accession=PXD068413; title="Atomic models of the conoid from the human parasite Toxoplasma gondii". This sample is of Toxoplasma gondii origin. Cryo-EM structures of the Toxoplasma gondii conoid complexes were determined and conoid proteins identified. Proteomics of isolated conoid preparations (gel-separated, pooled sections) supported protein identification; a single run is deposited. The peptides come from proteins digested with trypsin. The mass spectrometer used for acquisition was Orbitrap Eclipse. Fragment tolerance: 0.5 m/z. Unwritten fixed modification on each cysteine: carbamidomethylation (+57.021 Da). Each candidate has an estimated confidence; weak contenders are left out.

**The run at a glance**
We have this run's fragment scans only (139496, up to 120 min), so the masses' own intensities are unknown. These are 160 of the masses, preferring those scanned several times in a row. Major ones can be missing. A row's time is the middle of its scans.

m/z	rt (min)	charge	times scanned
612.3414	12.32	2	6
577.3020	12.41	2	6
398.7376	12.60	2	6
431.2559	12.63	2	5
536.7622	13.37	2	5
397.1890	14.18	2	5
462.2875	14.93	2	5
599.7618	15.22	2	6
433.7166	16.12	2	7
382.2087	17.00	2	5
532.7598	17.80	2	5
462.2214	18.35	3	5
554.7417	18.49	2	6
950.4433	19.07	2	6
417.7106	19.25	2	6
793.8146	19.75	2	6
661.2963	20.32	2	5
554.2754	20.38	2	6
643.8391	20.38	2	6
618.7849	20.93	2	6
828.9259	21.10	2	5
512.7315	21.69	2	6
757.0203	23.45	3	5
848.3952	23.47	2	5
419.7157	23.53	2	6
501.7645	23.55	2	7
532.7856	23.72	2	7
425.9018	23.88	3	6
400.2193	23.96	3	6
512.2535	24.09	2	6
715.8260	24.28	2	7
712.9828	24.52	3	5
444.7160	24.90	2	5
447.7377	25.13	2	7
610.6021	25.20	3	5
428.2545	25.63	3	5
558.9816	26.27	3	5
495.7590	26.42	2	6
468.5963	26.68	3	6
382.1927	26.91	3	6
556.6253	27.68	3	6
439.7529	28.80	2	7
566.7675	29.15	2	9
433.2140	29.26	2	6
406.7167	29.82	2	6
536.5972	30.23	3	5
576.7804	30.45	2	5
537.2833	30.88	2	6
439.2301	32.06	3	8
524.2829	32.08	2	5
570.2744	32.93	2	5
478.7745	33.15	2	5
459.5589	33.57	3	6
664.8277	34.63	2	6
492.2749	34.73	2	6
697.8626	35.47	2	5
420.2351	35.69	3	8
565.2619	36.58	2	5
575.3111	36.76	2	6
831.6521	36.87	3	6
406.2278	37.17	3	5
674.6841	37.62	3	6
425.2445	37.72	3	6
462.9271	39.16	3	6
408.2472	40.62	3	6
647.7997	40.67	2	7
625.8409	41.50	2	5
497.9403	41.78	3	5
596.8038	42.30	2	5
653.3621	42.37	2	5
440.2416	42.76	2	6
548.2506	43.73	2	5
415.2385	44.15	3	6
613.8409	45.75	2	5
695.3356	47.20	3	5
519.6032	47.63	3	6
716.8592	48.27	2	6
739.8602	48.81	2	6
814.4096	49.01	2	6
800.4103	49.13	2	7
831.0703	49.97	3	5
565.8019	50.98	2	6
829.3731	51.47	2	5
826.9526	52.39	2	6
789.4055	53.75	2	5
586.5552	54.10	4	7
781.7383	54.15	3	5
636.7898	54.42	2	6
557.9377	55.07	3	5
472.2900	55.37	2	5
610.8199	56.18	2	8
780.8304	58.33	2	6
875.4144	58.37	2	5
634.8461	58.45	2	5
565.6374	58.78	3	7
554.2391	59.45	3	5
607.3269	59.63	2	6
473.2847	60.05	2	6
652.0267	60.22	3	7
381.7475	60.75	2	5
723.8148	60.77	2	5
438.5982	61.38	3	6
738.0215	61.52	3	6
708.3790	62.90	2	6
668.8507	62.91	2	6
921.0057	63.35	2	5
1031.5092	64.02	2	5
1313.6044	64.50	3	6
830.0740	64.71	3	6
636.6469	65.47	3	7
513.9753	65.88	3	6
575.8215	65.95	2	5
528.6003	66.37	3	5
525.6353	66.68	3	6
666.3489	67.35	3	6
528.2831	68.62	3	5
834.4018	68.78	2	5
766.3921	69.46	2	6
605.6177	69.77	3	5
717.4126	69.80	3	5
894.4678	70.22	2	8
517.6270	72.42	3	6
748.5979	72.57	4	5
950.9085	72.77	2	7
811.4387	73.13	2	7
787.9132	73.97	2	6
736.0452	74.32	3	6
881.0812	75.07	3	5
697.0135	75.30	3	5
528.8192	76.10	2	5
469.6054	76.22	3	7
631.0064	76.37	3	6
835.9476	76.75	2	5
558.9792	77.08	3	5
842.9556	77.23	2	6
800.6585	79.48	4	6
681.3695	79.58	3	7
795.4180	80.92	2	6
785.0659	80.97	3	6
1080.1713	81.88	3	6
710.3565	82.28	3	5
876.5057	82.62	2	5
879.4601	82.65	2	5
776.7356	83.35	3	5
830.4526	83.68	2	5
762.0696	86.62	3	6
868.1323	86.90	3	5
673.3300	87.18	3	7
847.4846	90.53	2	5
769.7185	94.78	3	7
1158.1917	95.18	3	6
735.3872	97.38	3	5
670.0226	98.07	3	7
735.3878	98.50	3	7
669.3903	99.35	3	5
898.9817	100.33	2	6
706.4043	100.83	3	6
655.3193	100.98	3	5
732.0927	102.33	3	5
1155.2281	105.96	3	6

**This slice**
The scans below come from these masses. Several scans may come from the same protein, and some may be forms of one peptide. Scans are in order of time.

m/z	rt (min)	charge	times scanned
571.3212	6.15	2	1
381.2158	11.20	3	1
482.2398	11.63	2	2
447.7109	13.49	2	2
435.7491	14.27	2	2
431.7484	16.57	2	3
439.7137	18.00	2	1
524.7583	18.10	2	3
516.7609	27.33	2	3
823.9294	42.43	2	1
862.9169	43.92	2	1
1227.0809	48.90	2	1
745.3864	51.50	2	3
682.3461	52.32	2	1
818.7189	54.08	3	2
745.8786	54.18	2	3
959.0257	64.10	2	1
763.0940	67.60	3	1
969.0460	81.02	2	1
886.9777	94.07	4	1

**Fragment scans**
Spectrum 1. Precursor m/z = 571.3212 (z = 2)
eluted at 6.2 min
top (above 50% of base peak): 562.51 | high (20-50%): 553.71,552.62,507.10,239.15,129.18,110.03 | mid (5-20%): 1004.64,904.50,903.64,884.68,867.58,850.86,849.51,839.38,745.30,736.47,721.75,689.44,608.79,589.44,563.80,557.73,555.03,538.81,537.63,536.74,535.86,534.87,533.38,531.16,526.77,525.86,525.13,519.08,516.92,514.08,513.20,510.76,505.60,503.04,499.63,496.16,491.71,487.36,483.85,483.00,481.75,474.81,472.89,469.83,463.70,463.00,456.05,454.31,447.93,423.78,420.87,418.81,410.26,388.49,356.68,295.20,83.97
Assignment: HTGTGTAQLKK (prob. 0.99)
Ions assigned:
m/z 129.18: y1-H2O
m/z 239.15: b2
m/z 388.49: y3
m/z 423.78: y8 2+
m/z 454.31: b5
m/z 503.04: y10 2+
m/z 562.51: prec-H2O 2+
m/z 736.47: b8-H2O
m/z 849.51: b9-H2O
m/z 867.58: b9
m/z 903.64: y9
m/z 904.50: y9 iso1
m/z 1004.64: y10

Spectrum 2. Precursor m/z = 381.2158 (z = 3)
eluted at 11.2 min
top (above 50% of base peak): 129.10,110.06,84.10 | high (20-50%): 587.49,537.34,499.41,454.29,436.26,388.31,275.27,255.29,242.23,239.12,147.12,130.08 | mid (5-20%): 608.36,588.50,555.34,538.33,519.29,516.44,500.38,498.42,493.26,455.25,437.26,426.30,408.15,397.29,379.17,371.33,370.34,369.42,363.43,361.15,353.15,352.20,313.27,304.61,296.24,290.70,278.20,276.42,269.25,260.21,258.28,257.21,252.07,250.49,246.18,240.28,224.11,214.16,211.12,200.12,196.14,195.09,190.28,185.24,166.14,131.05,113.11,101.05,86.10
Same neutral mass as scan 1, in a different charge state, but 5 min later. The peaks in common include that scan's b2, b5 and y3.
Assignment: HTGTGTAQLKK (prob. 0.99)
Ions assigned:
m/z 86.10: immonium L/I
m/z 110.06: immonium H
m/z 129.10: y1-H2O
m/z 147.12: y1
m/z 211.12: a2
m/z 239.12: b2
m/z 257.21: y2-H2O
m/z 275.27: y2
m/z 296.24: b3
m/z 370.34: y3-H2O
m/z 388.31: y3
m/z 397.29: b4
m/z 436.26: b5-H2O
m/z 437.26: b5-H2O iso1
m/z 454.29: b5
m/z 455.25: b5 iso1
m/z 498.42: b10 2+ or y4-H2O
m/z 499.41: y4-NH3
m/z 500.38: y4-NH3 iso1
m/z 516.44: y4
m/z 537.34: b6-H2O
m/z 538.33: b6-H2O iso1
m/z 555.34: b6
m/z 587.49: y5
m/z 588.50: y5 iso1
m/z 608.36: b7-H2O

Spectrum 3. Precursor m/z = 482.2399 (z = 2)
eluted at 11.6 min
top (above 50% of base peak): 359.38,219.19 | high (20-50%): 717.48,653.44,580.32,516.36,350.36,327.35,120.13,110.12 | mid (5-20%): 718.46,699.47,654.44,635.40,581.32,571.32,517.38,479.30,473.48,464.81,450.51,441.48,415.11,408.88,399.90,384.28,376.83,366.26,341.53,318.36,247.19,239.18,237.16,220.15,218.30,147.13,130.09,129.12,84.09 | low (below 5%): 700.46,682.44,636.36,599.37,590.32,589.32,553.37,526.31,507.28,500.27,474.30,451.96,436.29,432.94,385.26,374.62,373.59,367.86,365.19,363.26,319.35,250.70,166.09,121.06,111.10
Assignment: FVHTNM(ox)AK (prob. 0.99)
Ions assigned:
m/z 110.12: immonium H
m/z 129.12: y1-H2O
m/z 147.13: y1
m/z 218.30: y2
m/z 219.19: a2
m/z 247.19: b2
m/z 350.36: y6-H2O 2+
m/z 359.38: y6 2+
m/z 365.19: y3
m/z 366.26: b3-H2O
m/z 384.28: b3
m/z 385.26: b3 iso1
m/z 399.90: y7-H2O 2+
m/z 408.88: y7 2+
m/z 473.48: prec-H2O 2+
m/z 479.30: y4
m/z 571.32: a5
m/z 580.32: y5
m/z 599.37: b5
m/z 699.47: y6-H2O
m/z 717.48: y6
m/z 718.46: y6 iso1

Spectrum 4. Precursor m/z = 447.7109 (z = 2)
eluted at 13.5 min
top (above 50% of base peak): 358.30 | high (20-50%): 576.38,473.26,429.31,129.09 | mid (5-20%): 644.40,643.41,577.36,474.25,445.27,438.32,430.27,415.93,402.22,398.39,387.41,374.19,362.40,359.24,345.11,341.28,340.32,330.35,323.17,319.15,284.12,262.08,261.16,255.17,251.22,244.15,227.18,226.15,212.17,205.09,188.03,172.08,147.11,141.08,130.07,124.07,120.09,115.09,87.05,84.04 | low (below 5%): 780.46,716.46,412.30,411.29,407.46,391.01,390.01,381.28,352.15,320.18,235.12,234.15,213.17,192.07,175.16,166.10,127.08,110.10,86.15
Assignment: GGGM(ox)FAPNK (prob. 0.99)
Ions assigned:
m/z 87.05: a2
m/z 115.09: b2
m/z 120.09: immonium F
m/z 129.09: y1-H2O
m/z 147.11: y1
m/z 172.08: b3
m/z 244.15: y2-NH3
m/z 261.16: y2
m/z 319.15: b4
m/z 340.32: y3-H2O
m/z 341.28: y3-NH3
m/z 358.30: y3
m/z 359.24: y3 iso1
m/z 411.29: y4-H2O
m/z 429.31: y4
m/z 430.27: y4 iso1
m/z 576.38: y5
m/z 577.36: y5 iso1
m/z 780.46: y7

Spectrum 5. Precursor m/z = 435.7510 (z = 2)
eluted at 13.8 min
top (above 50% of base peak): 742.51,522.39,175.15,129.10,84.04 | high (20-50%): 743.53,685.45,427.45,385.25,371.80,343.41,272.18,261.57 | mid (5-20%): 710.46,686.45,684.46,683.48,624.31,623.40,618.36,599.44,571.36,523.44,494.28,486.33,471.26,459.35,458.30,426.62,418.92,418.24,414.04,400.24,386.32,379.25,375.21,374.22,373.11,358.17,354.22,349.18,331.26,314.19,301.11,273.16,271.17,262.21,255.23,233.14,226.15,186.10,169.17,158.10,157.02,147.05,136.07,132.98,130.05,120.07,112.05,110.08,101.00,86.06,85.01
Assignment: KGYHLPR (prob. 0.99)
Ions assigned:
m/z 110.08: immonium H
m/z 136.07: immonium Y
m/z 169.17: b2-NH3
m/z 175.15: y1
m/z 186.10: b2
m/z 255.23: y2-NH3
m/z 261.57: y4 2+
m/z 272.18: y2
m/z 331.26: b3-H2O
m/z 343.41: y5 2+
m/z 349.18: b3
m/z 371.80: y6 2+
m/z 385.25: y3
m/z 386.32: y3 iso1
m/z 426.62: prec-H2O 2+
m/z 458.30: a4
m/z 486.33: b4
m/z 522.39: y4
m/z 523.44: y4 iso1
m/z 571.36: a5
m/z 599.44: b5
m/z 685.45: y5
m/z 686.45: y5 iso1
m/z 742.51: y6
m/z 743.53: y6 iso1

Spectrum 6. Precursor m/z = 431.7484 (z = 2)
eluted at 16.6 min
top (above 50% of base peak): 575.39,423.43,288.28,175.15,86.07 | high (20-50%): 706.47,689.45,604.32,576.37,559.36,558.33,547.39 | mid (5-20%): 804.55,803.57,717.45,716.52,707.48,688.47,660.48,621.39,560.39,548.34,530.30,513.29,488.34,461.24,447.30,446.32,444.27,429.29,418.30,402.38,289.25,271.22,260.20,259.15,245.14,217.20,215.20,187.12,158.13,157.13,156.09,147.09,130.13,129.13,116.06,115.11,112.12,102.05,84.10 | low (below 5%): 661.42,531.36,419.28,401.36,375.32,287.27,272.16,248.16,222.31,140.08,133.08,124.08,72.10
Assignment: RFAAEIR (prob. 0.99)
Ions assigned:
m/z 86.07: immonium L/I
m/z 129.13: a1
m/z 157.13: y1-H2O
m/z 158.13: y1-NH3
m/z 175.15: y1
m/z 271.22: y2-NH3 or y5-H2O 2+
m/z 287.27: b2-NH3
m/z 288.28: y2
m/z 375.32: b3
m/z 418.30: a4
m/z 429.29: b4-NH3
m/z 446.32: b4
m/z 447.30: b4 iso1
m/z 488.34: y4
m/z 558.33: b5-NH3
m/z 559.36: y5
m/z 560.39: y5 iso1
m/z 575.39: b5
m/z 576.37: b5 iso1
m/z 660.48: a6
m/z 688.47: b6
m/z 689.45: y6-NH3
m/z 706.47: y6
m/z 707.48: y6 iso1

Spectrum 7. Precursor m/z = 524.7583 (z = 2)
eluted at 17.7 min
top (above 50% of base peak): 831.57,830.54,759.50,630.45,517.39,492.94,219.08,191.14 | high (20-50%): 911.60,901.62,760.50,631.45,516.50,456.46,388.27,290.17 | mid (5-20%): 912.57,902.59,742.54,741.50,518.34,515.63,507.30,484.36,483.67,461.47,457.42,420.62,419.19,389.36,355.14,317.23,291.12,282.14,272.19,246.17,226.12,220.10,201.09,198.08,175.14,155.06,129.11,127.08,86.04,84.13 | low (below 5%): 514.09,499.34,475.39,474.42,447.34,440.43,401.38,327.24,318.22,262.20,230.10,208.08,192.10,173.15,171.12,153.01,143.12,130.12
Assignment: M(ox)AAELEAAAR (prob. 0.99)
Ions assigned:
m/z 86.04: immonium L/I
m/z 175.14: y1
m/z 191.14: a2
m/z 201.09: b2-H2O
m/z 219.08: b2
m/z 246.17: y2
m/z 262.20: a3
m/z 272.19: b3-H2O
m/z 290.17: b3
m/z 317.23: y3
m/z 388.27: y4
m/z 389.36: y4 iso1
m/z 419.19: b4
m/z 499.34: y5-H2O
m/z 515.63: prec-H2O 2+
m/z 517.39: y5
m/z 518.34: y5 iso1
m/z 630.45: y6
m/z 631.45: y6 iso1
m/z 741.50: y7-H2O
m/z 742.54: y7-H2O iso1
m/z 759.50: y7
m/z 760.50: y7 iso1
m/z 830.54: y8
m/z 831.57: y8 iso1
m/z 901.62: y9

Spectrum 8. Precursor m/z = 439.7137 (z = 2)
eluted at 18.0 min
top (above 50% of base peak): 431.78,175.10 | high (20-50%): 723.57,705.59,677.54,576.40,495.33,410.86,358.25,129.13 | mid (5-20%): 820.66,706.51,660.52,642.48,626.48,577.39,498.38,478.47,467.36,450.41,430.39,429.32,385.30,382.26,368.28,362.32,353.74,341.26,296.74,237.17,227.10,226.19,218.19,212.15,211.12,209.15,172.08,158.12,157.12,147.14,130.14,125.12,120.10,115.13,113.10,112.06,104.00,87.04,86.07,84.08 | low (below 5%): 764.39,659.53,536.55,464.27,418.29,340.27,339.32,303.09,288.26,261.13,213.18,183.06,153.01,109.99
Compared with scan 4, this peptide measures about 15.99 Da lighter. Shared peaks include scan 4's b2, b3, y1, y2, y3, y4 and y5. Moved by the same mass: scan 4's b4 to 303.09, y7 to 764.39.
Assignment: GGGMFAPNK (prob. 0.99)
Ions assigned:
m/z 104.00: immonium M
m/z 115.13: b2
m/z 120.10: immonium F
m/z 129.13: y1-H2O
m/z 147.14: y1
m/z 172.08: b3
m/z 261.13: y2
m/z 303.09: b4
m/z 340.27: y3-H2O
m/z 341.26: y3-NH3
m/z 358.25: y3
m/z 429.32: y4
m/z 576.40: y5
m/z 577.39: y5 iso1
m/z 764.39: y7

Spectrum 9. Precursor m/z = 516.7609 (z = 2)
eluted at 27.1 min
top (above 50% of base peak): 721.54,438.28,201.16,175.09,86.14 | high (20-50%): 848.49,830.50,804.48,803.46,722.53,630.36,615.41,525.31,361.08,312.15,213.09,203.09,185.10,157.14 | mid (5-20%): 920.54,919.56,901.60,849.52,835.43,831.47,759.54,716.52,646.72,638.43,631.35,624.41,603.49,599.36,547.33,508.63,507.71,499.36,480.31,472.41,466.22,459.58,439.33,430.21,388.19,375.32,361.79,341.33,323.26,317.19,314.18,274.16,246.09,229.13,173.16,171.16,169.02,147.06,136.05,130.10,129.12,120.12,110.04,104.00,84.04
Relative to scan 7, the neutral mass is about 15.99 Da lighter. The peaks in common include scan 7's y3, y4, y6, y7, y8 and y9. Shifted by that mass: scan 7's b2 to 203.09, b3 to 274.16.
Assignment: MAAELEAAAR (prob. 0.99)
Ions assigned:
m/z 86.14: immonium L/I
m/z 157.14: y1-H2O
m/z 175.09: y1 or a2
m/z 185.10: b2-H2O
m/z 203.09: b2
m/z 229.13: y2-NH3
m/z 246.09: a3 or y2
m/z 274.16: b3
m/z 317.19: y3
m/z 388.19: y4
m/z 507.71: prec-H2O 2+
m/z 630.36: y6
m/z 631.35: y6 iso1
m/z 759.54: y7
m/z 830.50: y8
m/z 831.47: y8 iso1
m/z 901.60: y9

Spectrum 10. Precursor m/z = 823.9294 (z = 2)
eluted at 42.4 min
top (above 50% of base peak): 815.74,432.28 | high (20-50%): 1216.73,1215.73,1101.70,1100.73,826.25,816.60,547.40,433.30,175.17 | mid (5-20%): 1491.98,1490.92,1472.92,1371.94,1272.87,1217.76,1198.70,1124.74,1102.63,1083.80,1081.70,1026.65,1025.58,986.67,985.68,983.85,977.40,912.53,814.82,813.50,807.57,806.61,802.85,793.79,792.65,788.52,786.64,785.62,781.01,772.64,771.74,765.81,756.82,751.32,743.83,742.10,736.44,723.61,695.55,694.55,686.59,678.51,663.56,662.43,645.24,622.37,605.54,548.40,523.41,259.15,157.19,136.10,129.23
Assignment: RGPLVVYAEDN(deam)GVTR (prob. 0.99)
Ions assigned:
m/z 129.23: a1
m/z 136.10: immonium Y
m/z 157.19: y1-H2O
m/z 175.17: y1
m/z 259.15: y2-NH3
m/z 432.28: y4
m/z 433.30: y4 iso1
m/z 523.41: b5
m/z 547.40: y5
m/z 548.40: y5 iso1
m/z 605.54: b6-NH3
m/z 622.37: b6
m/z 662.43: y6
m/z 785.62: b7
m/z 985.68: b9
m/z 1025.58: y9
m/z 1083.80: b10-NH3
m/z 1100.73: b10
m/z 1101.70: b10 iso1
m/z 1124.74: y10
m/z 1198.70: b11-NH3
m/z 1215.73: b11
m/z 1216.73: b11 iso1
m/z 1272.87: b12
m/z 1371.94: b13
m/z 1490.92: y14
m/z 1491.98: y14 iso1

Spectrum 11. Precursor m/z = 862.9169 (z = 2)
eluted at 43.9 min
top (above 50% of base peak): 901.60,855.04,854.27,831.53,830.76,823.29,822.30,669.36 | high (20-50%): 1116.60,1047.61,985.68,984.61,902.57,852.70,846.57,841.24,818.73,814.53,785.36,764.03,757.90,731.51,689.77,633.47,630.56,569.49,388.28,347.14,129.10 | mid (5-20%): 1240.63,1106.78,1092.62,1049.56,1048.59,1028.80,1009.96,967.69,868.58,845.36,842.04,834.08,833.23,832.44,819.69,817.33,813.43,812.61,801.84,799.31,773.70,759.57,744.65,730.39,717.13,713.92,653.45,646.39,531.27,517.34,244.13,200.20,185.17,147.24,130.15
Relative to scan 7, the neutral mass is about 676.32 Da heavier. The peaks in common include that scan's y4, y5, y6, y7, y8 and y9.
Assignment: QAFSDKM(ox)AAELEAAAR (prob. 0.99)
Ions assigned:
m/z 200.20: b2
m/z 347.14: b3
m/z 388.28: y4
m/z 517.34: y5
m/z 531.27: b5-H2O
m/z 630.56: y6
m/z 646.39: y12 2+
m/z 669.36: b12 2+
m/z 759.57: y7
m/z 799.31: y15 2+
m/z 812.61: y8-H2O
m/z 830.76: y8
m/z 854.27: prec-H2O 2+
m/z 901.60: y9
m/z 902.57: y9 iso1

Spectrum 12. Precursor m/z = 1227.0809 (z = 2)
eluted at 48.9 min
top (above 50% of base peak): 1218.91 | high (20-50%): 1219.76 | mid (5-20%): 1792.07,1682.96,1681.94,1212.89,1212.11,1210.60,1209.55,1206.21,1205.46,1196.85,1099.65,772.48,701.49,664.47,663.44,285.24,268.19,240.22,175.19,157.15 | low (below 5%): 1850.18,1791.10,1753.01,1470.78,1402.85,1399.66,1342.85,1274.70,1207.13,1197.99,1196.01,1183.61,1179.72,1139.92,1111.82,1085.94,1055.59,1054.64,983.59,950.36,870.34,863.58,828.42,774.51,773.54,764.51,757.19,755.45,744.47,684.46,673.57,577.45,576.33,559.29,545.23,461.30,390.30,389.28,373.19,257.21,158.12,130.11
Assignment: RQPYGVAPNAGYQTSAESWGTGR (prob. 0.99)
Ions assigned:
m/z 157.15: y1-H2O
m/z 175.19: y1
m/z 257.21: a2
m/z 268.19: b2-NH3
m/z 285.24: b2
m/z 373.19: y4-NH3
m/z 390.30: y4
m/z 559.29: y5-NH3
m/z 576.33: y5
m/z 663.44: y6
m/z 664.47: y6 iso1
m/z 673.57: a6
m/z 684.46: b6-NH3
m/z 701.49: b6
m/z 744.47: a7
m/z 755.45: b7-NH3
m/z 772.48: b7
m/z 773.54: b7 iso1
m/z 863.58: y8
m/z 983.59: b9
m/z 1054.64: b10
m/z 1055.59: b10 iso1
m/z 1179.72: y11
m/z 1274.70: b12
m/z 1342.85: y12
m/z 1399.66: y13
m/z 1402.85: b13
m/z 1470.78: y14
m/z 1681.94: y16
m/z 1682.96: y16 iso1
m/z 1753.01: y17
m/z 1791.10: b17
m/z 1792.07: b17 iso1

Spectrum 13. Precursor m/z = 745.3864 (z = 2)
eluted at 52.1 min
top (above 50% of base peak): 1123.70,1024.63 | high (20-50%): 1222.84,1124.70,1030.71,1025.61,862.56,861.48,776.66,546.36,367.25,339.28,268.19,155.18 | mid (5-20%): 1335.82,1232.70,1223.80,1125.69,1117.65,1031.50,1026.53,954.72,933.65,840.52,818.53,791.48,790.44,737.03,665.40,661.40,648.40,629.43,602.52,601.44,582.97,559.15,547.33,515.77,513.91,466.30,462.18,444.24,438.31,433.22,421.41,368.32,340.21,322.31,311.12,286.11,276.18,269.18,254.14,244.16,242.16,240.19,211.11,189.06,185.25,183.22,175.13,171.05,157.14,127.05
Assignment: GPLVVYAEDNGVTR (prob. 0.99)
Ions assigned:
m/z 127.05: a2
m/z 155.18: b2
m/z 157.14: y1-H2O
m/z 175.13: y1
m/z 240.19: a3
m/z 268.19: b3
m/z 276.18: y2
m/z 339.28: a4
m/z 367.25: b4
m/z 368.32: b4 iso1
m/z 438.31: a5
m/z 466.30: b5
m/z 546.36: y5
m/z 547.33: y5 iso1
m/z 601.44: a6
m/z 629.43: b6
m/z 661.40: y6
m/z 790.44: y7
m/z 791.48: y7 iso1
m/z 861.48: y8
m/z 862.56: y8 iso1
m/z 1024.63: y9
m/z 1025.61: y9 iso1
m/z 1123.70: y10
m/z 1124.70: y10 iso1
m/z 1222.84: y11
m/z 1223.80: y11 iso1
m/z 1335.82: y12

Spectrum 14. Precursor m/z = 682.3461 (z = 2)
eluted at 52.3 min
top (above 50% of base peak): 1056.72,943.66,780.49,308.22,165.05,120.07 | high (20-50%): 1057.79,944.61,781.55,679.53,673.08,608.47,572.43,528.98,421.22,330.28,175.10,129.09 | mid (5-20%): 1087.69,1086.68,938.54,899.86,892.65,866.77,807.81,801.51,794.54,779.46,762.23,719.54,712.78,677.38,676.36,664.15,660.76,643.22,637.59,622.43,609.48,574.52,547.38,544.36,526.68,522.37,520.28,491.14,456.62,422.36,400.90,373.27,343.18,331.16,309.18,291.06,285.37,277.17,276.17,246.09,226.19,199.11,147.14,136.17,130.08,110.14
Assignment: FCLYTASAFKR (prob. 0.99)
Ions assigned:
m/z 136.17: immonium Y
m/z 175.10: y1
m/z 285.37: y2-H2O
m/z 308.22: b2
m/z 421.22: b3
m/z 528.98: y9 2+
m/z 608.47: y5
m/z 609.48: y5 iso1
m/z 679.53: y6
m/z 780.49: y7
m/z 781.55: y7 iso1
m/z 943.66: y8
m/z 944.61: y8 iso1
m/z 1056.72: y9
m/z 1057.79: y9 iso1

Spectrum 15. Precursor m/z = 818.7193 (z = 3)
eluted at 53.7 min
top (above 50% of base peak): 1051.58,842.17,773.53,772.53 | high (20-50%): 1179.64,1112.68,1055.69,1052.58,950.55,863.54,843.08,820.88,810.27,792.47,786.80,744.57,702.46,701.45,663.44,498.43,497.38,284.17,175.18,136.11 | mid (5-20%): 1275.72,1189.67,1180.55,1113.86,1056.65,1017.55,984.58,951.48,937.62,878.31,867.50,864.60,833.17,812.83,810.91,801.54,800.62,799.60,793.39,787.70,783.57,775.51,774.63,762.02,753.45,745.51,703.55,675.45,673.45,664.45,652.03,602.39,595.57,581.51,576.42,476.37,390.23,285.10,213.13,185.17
Compared with scan 12, this peptide measures about 0.99 Da heavier. The peaks in common include scan 12's b6, b7, y1, y4, y5, y6, y8 and y11.
Assignment: RQPYGVAPN(deam)AGYQTSAESWGTGR (prob. 0.98)
Ions assigned:
m/z 136.11: immonium Y
m/z 175.18: y1
m/z 390.23: y4
m/z 576.42: y5
m/z 581.51: y11-H2O 2+
m/z 602.39: b5
m/z 663.44: y6
m/z 664.45: y6 iso1
m/z 673.45: a6
m/z 701.45: b6
m/z 772.53: b7
m/z 773.53: b7 iso1
m/z 792.47: y7
m/z 812.83: prec-H2O 3+
m/z 833.17: y16-H2O 2+
m/z 842.17: y16 2+
m/z 863.54: y8
m/z 864.60: y8 iso1
m/z 950.55: y9
m/z 951.48: y9 iso1
m/z 984.58: b9
m/z 1051.58: y10
m/z 1052.58: y10 iso1
m/z 1055.69: b10
m/z 1056.65: b10 iso1
m/z 1112.68: b11
m/z 1113.86: b11 iso1
m/z 1179.64: y11
m/z 1180.55: y11 iso1
m/z 1275.72: b12

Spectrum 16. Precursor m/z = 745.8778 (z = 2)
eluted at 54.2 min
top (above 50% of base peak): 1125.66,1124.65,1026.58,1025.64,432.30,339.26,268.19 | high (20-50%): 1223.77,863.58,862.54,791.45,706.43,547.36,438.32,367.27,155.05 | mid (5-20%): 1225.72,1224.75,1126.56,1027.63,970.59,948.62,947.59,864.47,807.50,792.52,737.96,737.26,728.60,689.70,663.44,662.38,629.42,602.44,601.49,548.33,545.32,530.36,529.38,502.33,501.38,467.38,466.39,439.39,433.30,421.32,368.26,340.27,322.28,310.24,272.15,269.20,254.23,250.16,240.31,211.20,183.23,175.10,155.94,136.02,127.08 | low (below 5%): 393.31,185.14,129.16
Relative to scan 13, this peptide measures about 0.98 Da heavier. Shared peaks include scan 13's b2, b3, b4, b5, b6 and y1.
Assignment: GPLVVYAEDN(deam)GVTR (prob. 0.95)
Ions assigned:
m/z 127.08: a2
m/z 136.02: immonium Y
m/z 155.05: b2
m/z 175.10: y1
m/z 240.31: a3
m/z 250.16: b3-H2O
m/z 268.19: b3
m/z 339.26: a4
m/z 367.27: b4
m/z 368.26: b4 iso1
m/z 432.30: y4
m/z 433.30: y4 iso1
m/z 438.32: a5
m/z 466.39: b5
m/z 529.38: y5-H2O
m/z 530.36: y5-NH3
m/z 547.36: y5
m/z 548.33: y5 iso1
m/z 601.49: a6
m/z 629.42: b6
m/z 662.38: y6
m/z 663.44: y6 iso1
m/z 791.45: y7
m/z 792.52: y7 iso1
m/z 862.54: y8
m/z 863.58: y8 iso1
m/z 1025.64: y9
m/z 1026.58: y9 iso1
m/z 1124.65: y10
m/z 1125.66: y10 iso1
m/z 1223.77: y11
m/z 1224.75: y11 iso1

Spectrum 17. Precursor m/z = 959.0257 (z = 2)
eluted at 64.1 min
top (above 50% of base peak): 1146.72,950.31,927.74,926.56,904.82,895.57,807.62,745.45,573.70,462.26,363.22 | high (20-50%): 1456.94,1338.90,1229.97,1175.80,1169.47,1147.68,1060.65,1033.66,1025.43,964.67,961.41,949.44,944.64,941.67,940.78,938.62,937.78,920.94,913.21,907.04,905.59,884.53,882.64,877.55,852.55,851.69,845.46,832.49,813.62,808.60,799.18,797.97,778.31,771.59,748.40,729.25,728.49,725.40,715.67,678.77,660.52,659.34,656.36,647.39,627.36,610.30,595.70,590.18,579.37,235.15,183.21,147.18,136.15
Assignment: GHRIDEVPELPLVVSEK (prob. 0.99)
Ions assigned:
m/z 147.18: y1
m/z 363.22: y3
m/z 462.26: y4
m/z 579.37: b5
m/z 771.59: y7
m/z 807.62: b7
m/z 808.60: b7 iso1
m/z 884.53: y8
m/z 950.31: prec-H2O 2+
m/z 1033.66: b9
m/z 1146.72: b10
m/z 1147.68: b10 iso1
m/z 1338.90: y12

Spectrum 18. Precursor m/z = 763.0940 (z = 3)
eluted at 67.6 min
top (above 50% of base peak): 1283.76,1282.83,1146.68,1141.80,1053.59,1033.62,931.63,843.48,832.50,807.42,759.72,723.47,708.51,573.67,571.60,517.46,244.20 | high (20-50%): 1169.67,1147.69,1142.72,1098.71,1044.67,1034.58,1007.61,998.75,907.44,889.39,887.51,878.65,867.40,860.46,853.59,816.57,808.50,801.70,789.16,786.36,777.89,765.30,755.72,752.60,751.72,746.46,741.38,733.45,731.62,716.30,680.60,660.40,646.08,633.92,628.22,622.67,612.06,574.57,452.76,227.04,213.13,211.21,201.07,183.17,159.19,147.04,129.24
Against scan 17, the neutral mass is about 370.22 Da heavier. Shared peaks include that scan's b7, b9 and b10. Shifted by that mass: that scan's y1 to 517.46 (y4 here), y3 to 733.45 (y6 here), y4 to 832.50 (y7 here), y7 to 1141.80 (y10 here).
Assignment: GHRIDEVPELPLVVSEKLEK (prob. 0.99)
Ions assigned:
m/z 129.24: y1-H2O
m/z 517.46: y4
m/z 571.60: y10 2+
m/z 622.67: b11 2+
m/z 628.22: y11 2+
m/z 633.92: b17 3+
m/z 708.51: b6
m/z 733.45: y6
m/z 741.38: y13 2+
m/z 777.89: b14 2+
m/z 807.42: b7
m/z 808.50: b7 iso1
m/z 832.50: y7
m/z 931.63: y8
m/z 1033.62: b9
m/z 1044.67: y9
m/z 1141.80: y10
m/z 1142.72: y10 iso1
m/z 1146.68: b10
m/z 1147.69: b10 iso1

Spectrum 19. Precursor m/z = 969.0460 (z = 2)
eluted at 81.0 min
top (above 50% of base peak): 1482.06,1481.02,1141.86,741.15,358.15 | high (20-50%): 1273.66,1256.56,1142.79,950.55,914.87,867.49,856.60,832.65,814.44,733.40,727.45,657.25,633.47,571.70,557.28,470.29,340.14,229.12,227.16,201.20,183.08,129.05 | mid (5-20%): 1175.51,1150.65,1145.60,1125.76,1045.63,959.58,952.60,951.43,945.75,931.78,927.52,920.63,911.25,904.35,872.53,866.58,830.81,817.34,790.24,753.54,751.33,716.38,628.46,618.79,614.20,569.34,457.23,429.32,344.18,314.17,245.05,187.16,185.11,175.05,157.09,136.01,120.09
Compared with scan 18, this peptide measures about 350.18 Da lighter. The peaks in common include scan 18's y6, y7, y8, y10, y10 2+ and y13 2+. Moved by the same mass: that scan's b6 to 358.15 (b3 here), b7 to 457.23 (b4 here).
Assignment: IDEVPELPLVVSEKLEK (prob. 0.90)
Ions assigned:
m/z 129.05: y1-H2O
m/z 201.20: a2
m/z 229.12: b2
m/z 340.14: b3-H2O
m/z 358.15: b3
m/z 429.32: a4
m/z 457.23: b4
m/z 571.70: y10 2+
m/z 716.38: y6-NH3
m/z 733.40: y6
m/z 741.15: y13 2+
m/z 814.44: y7-H2O
m/z 832.65: y7
m/z 931.78: y8
m/z 1141.86: y10
m/z 1142.79: y10 iso1
m/z 1273.66: b12-H2O
m/z 1481.02: y13
m/z 1482.06: y13 iso1

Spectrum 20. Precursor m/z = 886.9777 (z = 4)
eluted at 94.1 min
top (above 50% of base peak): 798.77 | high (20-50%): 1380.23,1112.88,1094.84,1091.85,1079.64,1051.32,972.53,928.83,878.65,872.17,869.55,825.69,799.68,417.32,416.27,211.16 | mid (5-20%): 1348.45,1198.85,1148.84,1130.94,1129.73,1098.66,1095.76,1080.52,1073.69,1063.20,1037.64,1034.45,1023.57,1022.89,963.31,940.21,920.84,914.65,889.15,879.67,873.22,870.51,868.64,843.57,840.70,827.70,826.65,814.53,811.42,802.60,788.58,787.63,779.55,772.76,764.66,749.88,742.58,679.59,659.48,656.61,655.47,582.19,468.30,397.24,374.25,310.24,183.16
Assignment: PLVSVYKPEDGTASGTSLM(ox)PSVFLSPLRPDLVR (prob. 0.99)
Ions assigned:
m/z 183.16: a2
m/z 211.16: b2
m/z 310.24: b3
m/z 397.24: b4
m/z 659.48: b6
m/z 679.59: b13 2+
m/z 787.63: b7 or y22 3+
m/z 798.77: y14 2+
m/z 868.64: y7
m/z 872.17: y15 2+
m/z 928.83: y16 2+
m/z 972.53: y17 2+
m/z 1022.89: y18 2+
m/z 1051.32: y19 2+
m/z 1094.84: y20 2+

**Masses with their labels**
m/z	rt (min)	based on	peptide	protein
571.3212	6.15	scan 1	HTGTGTAQLKK	RPL4
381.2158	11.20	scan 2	HTGTGTAQLKK	RPL4
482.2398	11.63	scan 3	FVHTNM(ox)AK	RPL4
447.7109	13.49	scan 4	GGGM(ox)FAPNK	RPL4
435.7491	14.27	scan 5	KGYHLPR	RPL4
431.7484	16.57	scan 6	RFAAEIR	RPL4
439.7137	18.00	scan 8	GGGMFAPNK	RPL4
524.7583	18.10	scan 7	M(ox)AAELEAAAR	RPL4
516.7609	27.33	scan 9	MAAELEAAAR	RPL4
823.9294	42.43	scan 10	RGPLVVYAEDN(deam)GVTR	RPL4
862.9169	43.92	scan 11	QAFSDKM(ox)AAELEAAAR	RPL4
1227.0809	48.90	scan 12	RQPYGVAPNAGYQTSAESWGTGR	RPL4
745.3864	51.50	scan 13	GPLVVYAEDNGVTR	RPL4
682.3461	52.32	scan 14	FCLYTASAFKR	RPL4
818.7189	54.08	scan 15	RQPYGVAPN(deam)AGYQTSAESWGTGR	RPL4
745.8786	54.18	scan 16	GPLVVYAEDN(deam)GVTR	RPL4
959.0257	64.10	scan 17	GHRIDEVPELPLVVSEK	RPL4
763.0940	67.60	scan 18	GHRIDEVPELPLVVSEKLEK	RPL4
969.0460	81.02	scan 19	IDEVPELPLVVSEKLEK	RPL4
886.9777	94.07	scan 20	PLVSVYKPEDGTASGTSLM(ox)PSVFLSPLRPDLVR	RPL4

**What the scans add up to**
- Scans 1, 2, 3, 4, 5, 6, 7, 8, 9, 10, 11, 12, 13, 14, 15, 16, 17, 18, 19 and 20: 15 peptides of Ribosomal protein RPL4 (RPL4, S8ESF3). These scans cover residues 38-78, 81-103, 130-138, 173-192, 238-252, 282-292, 300-316 and 409-431 of its 448 residues.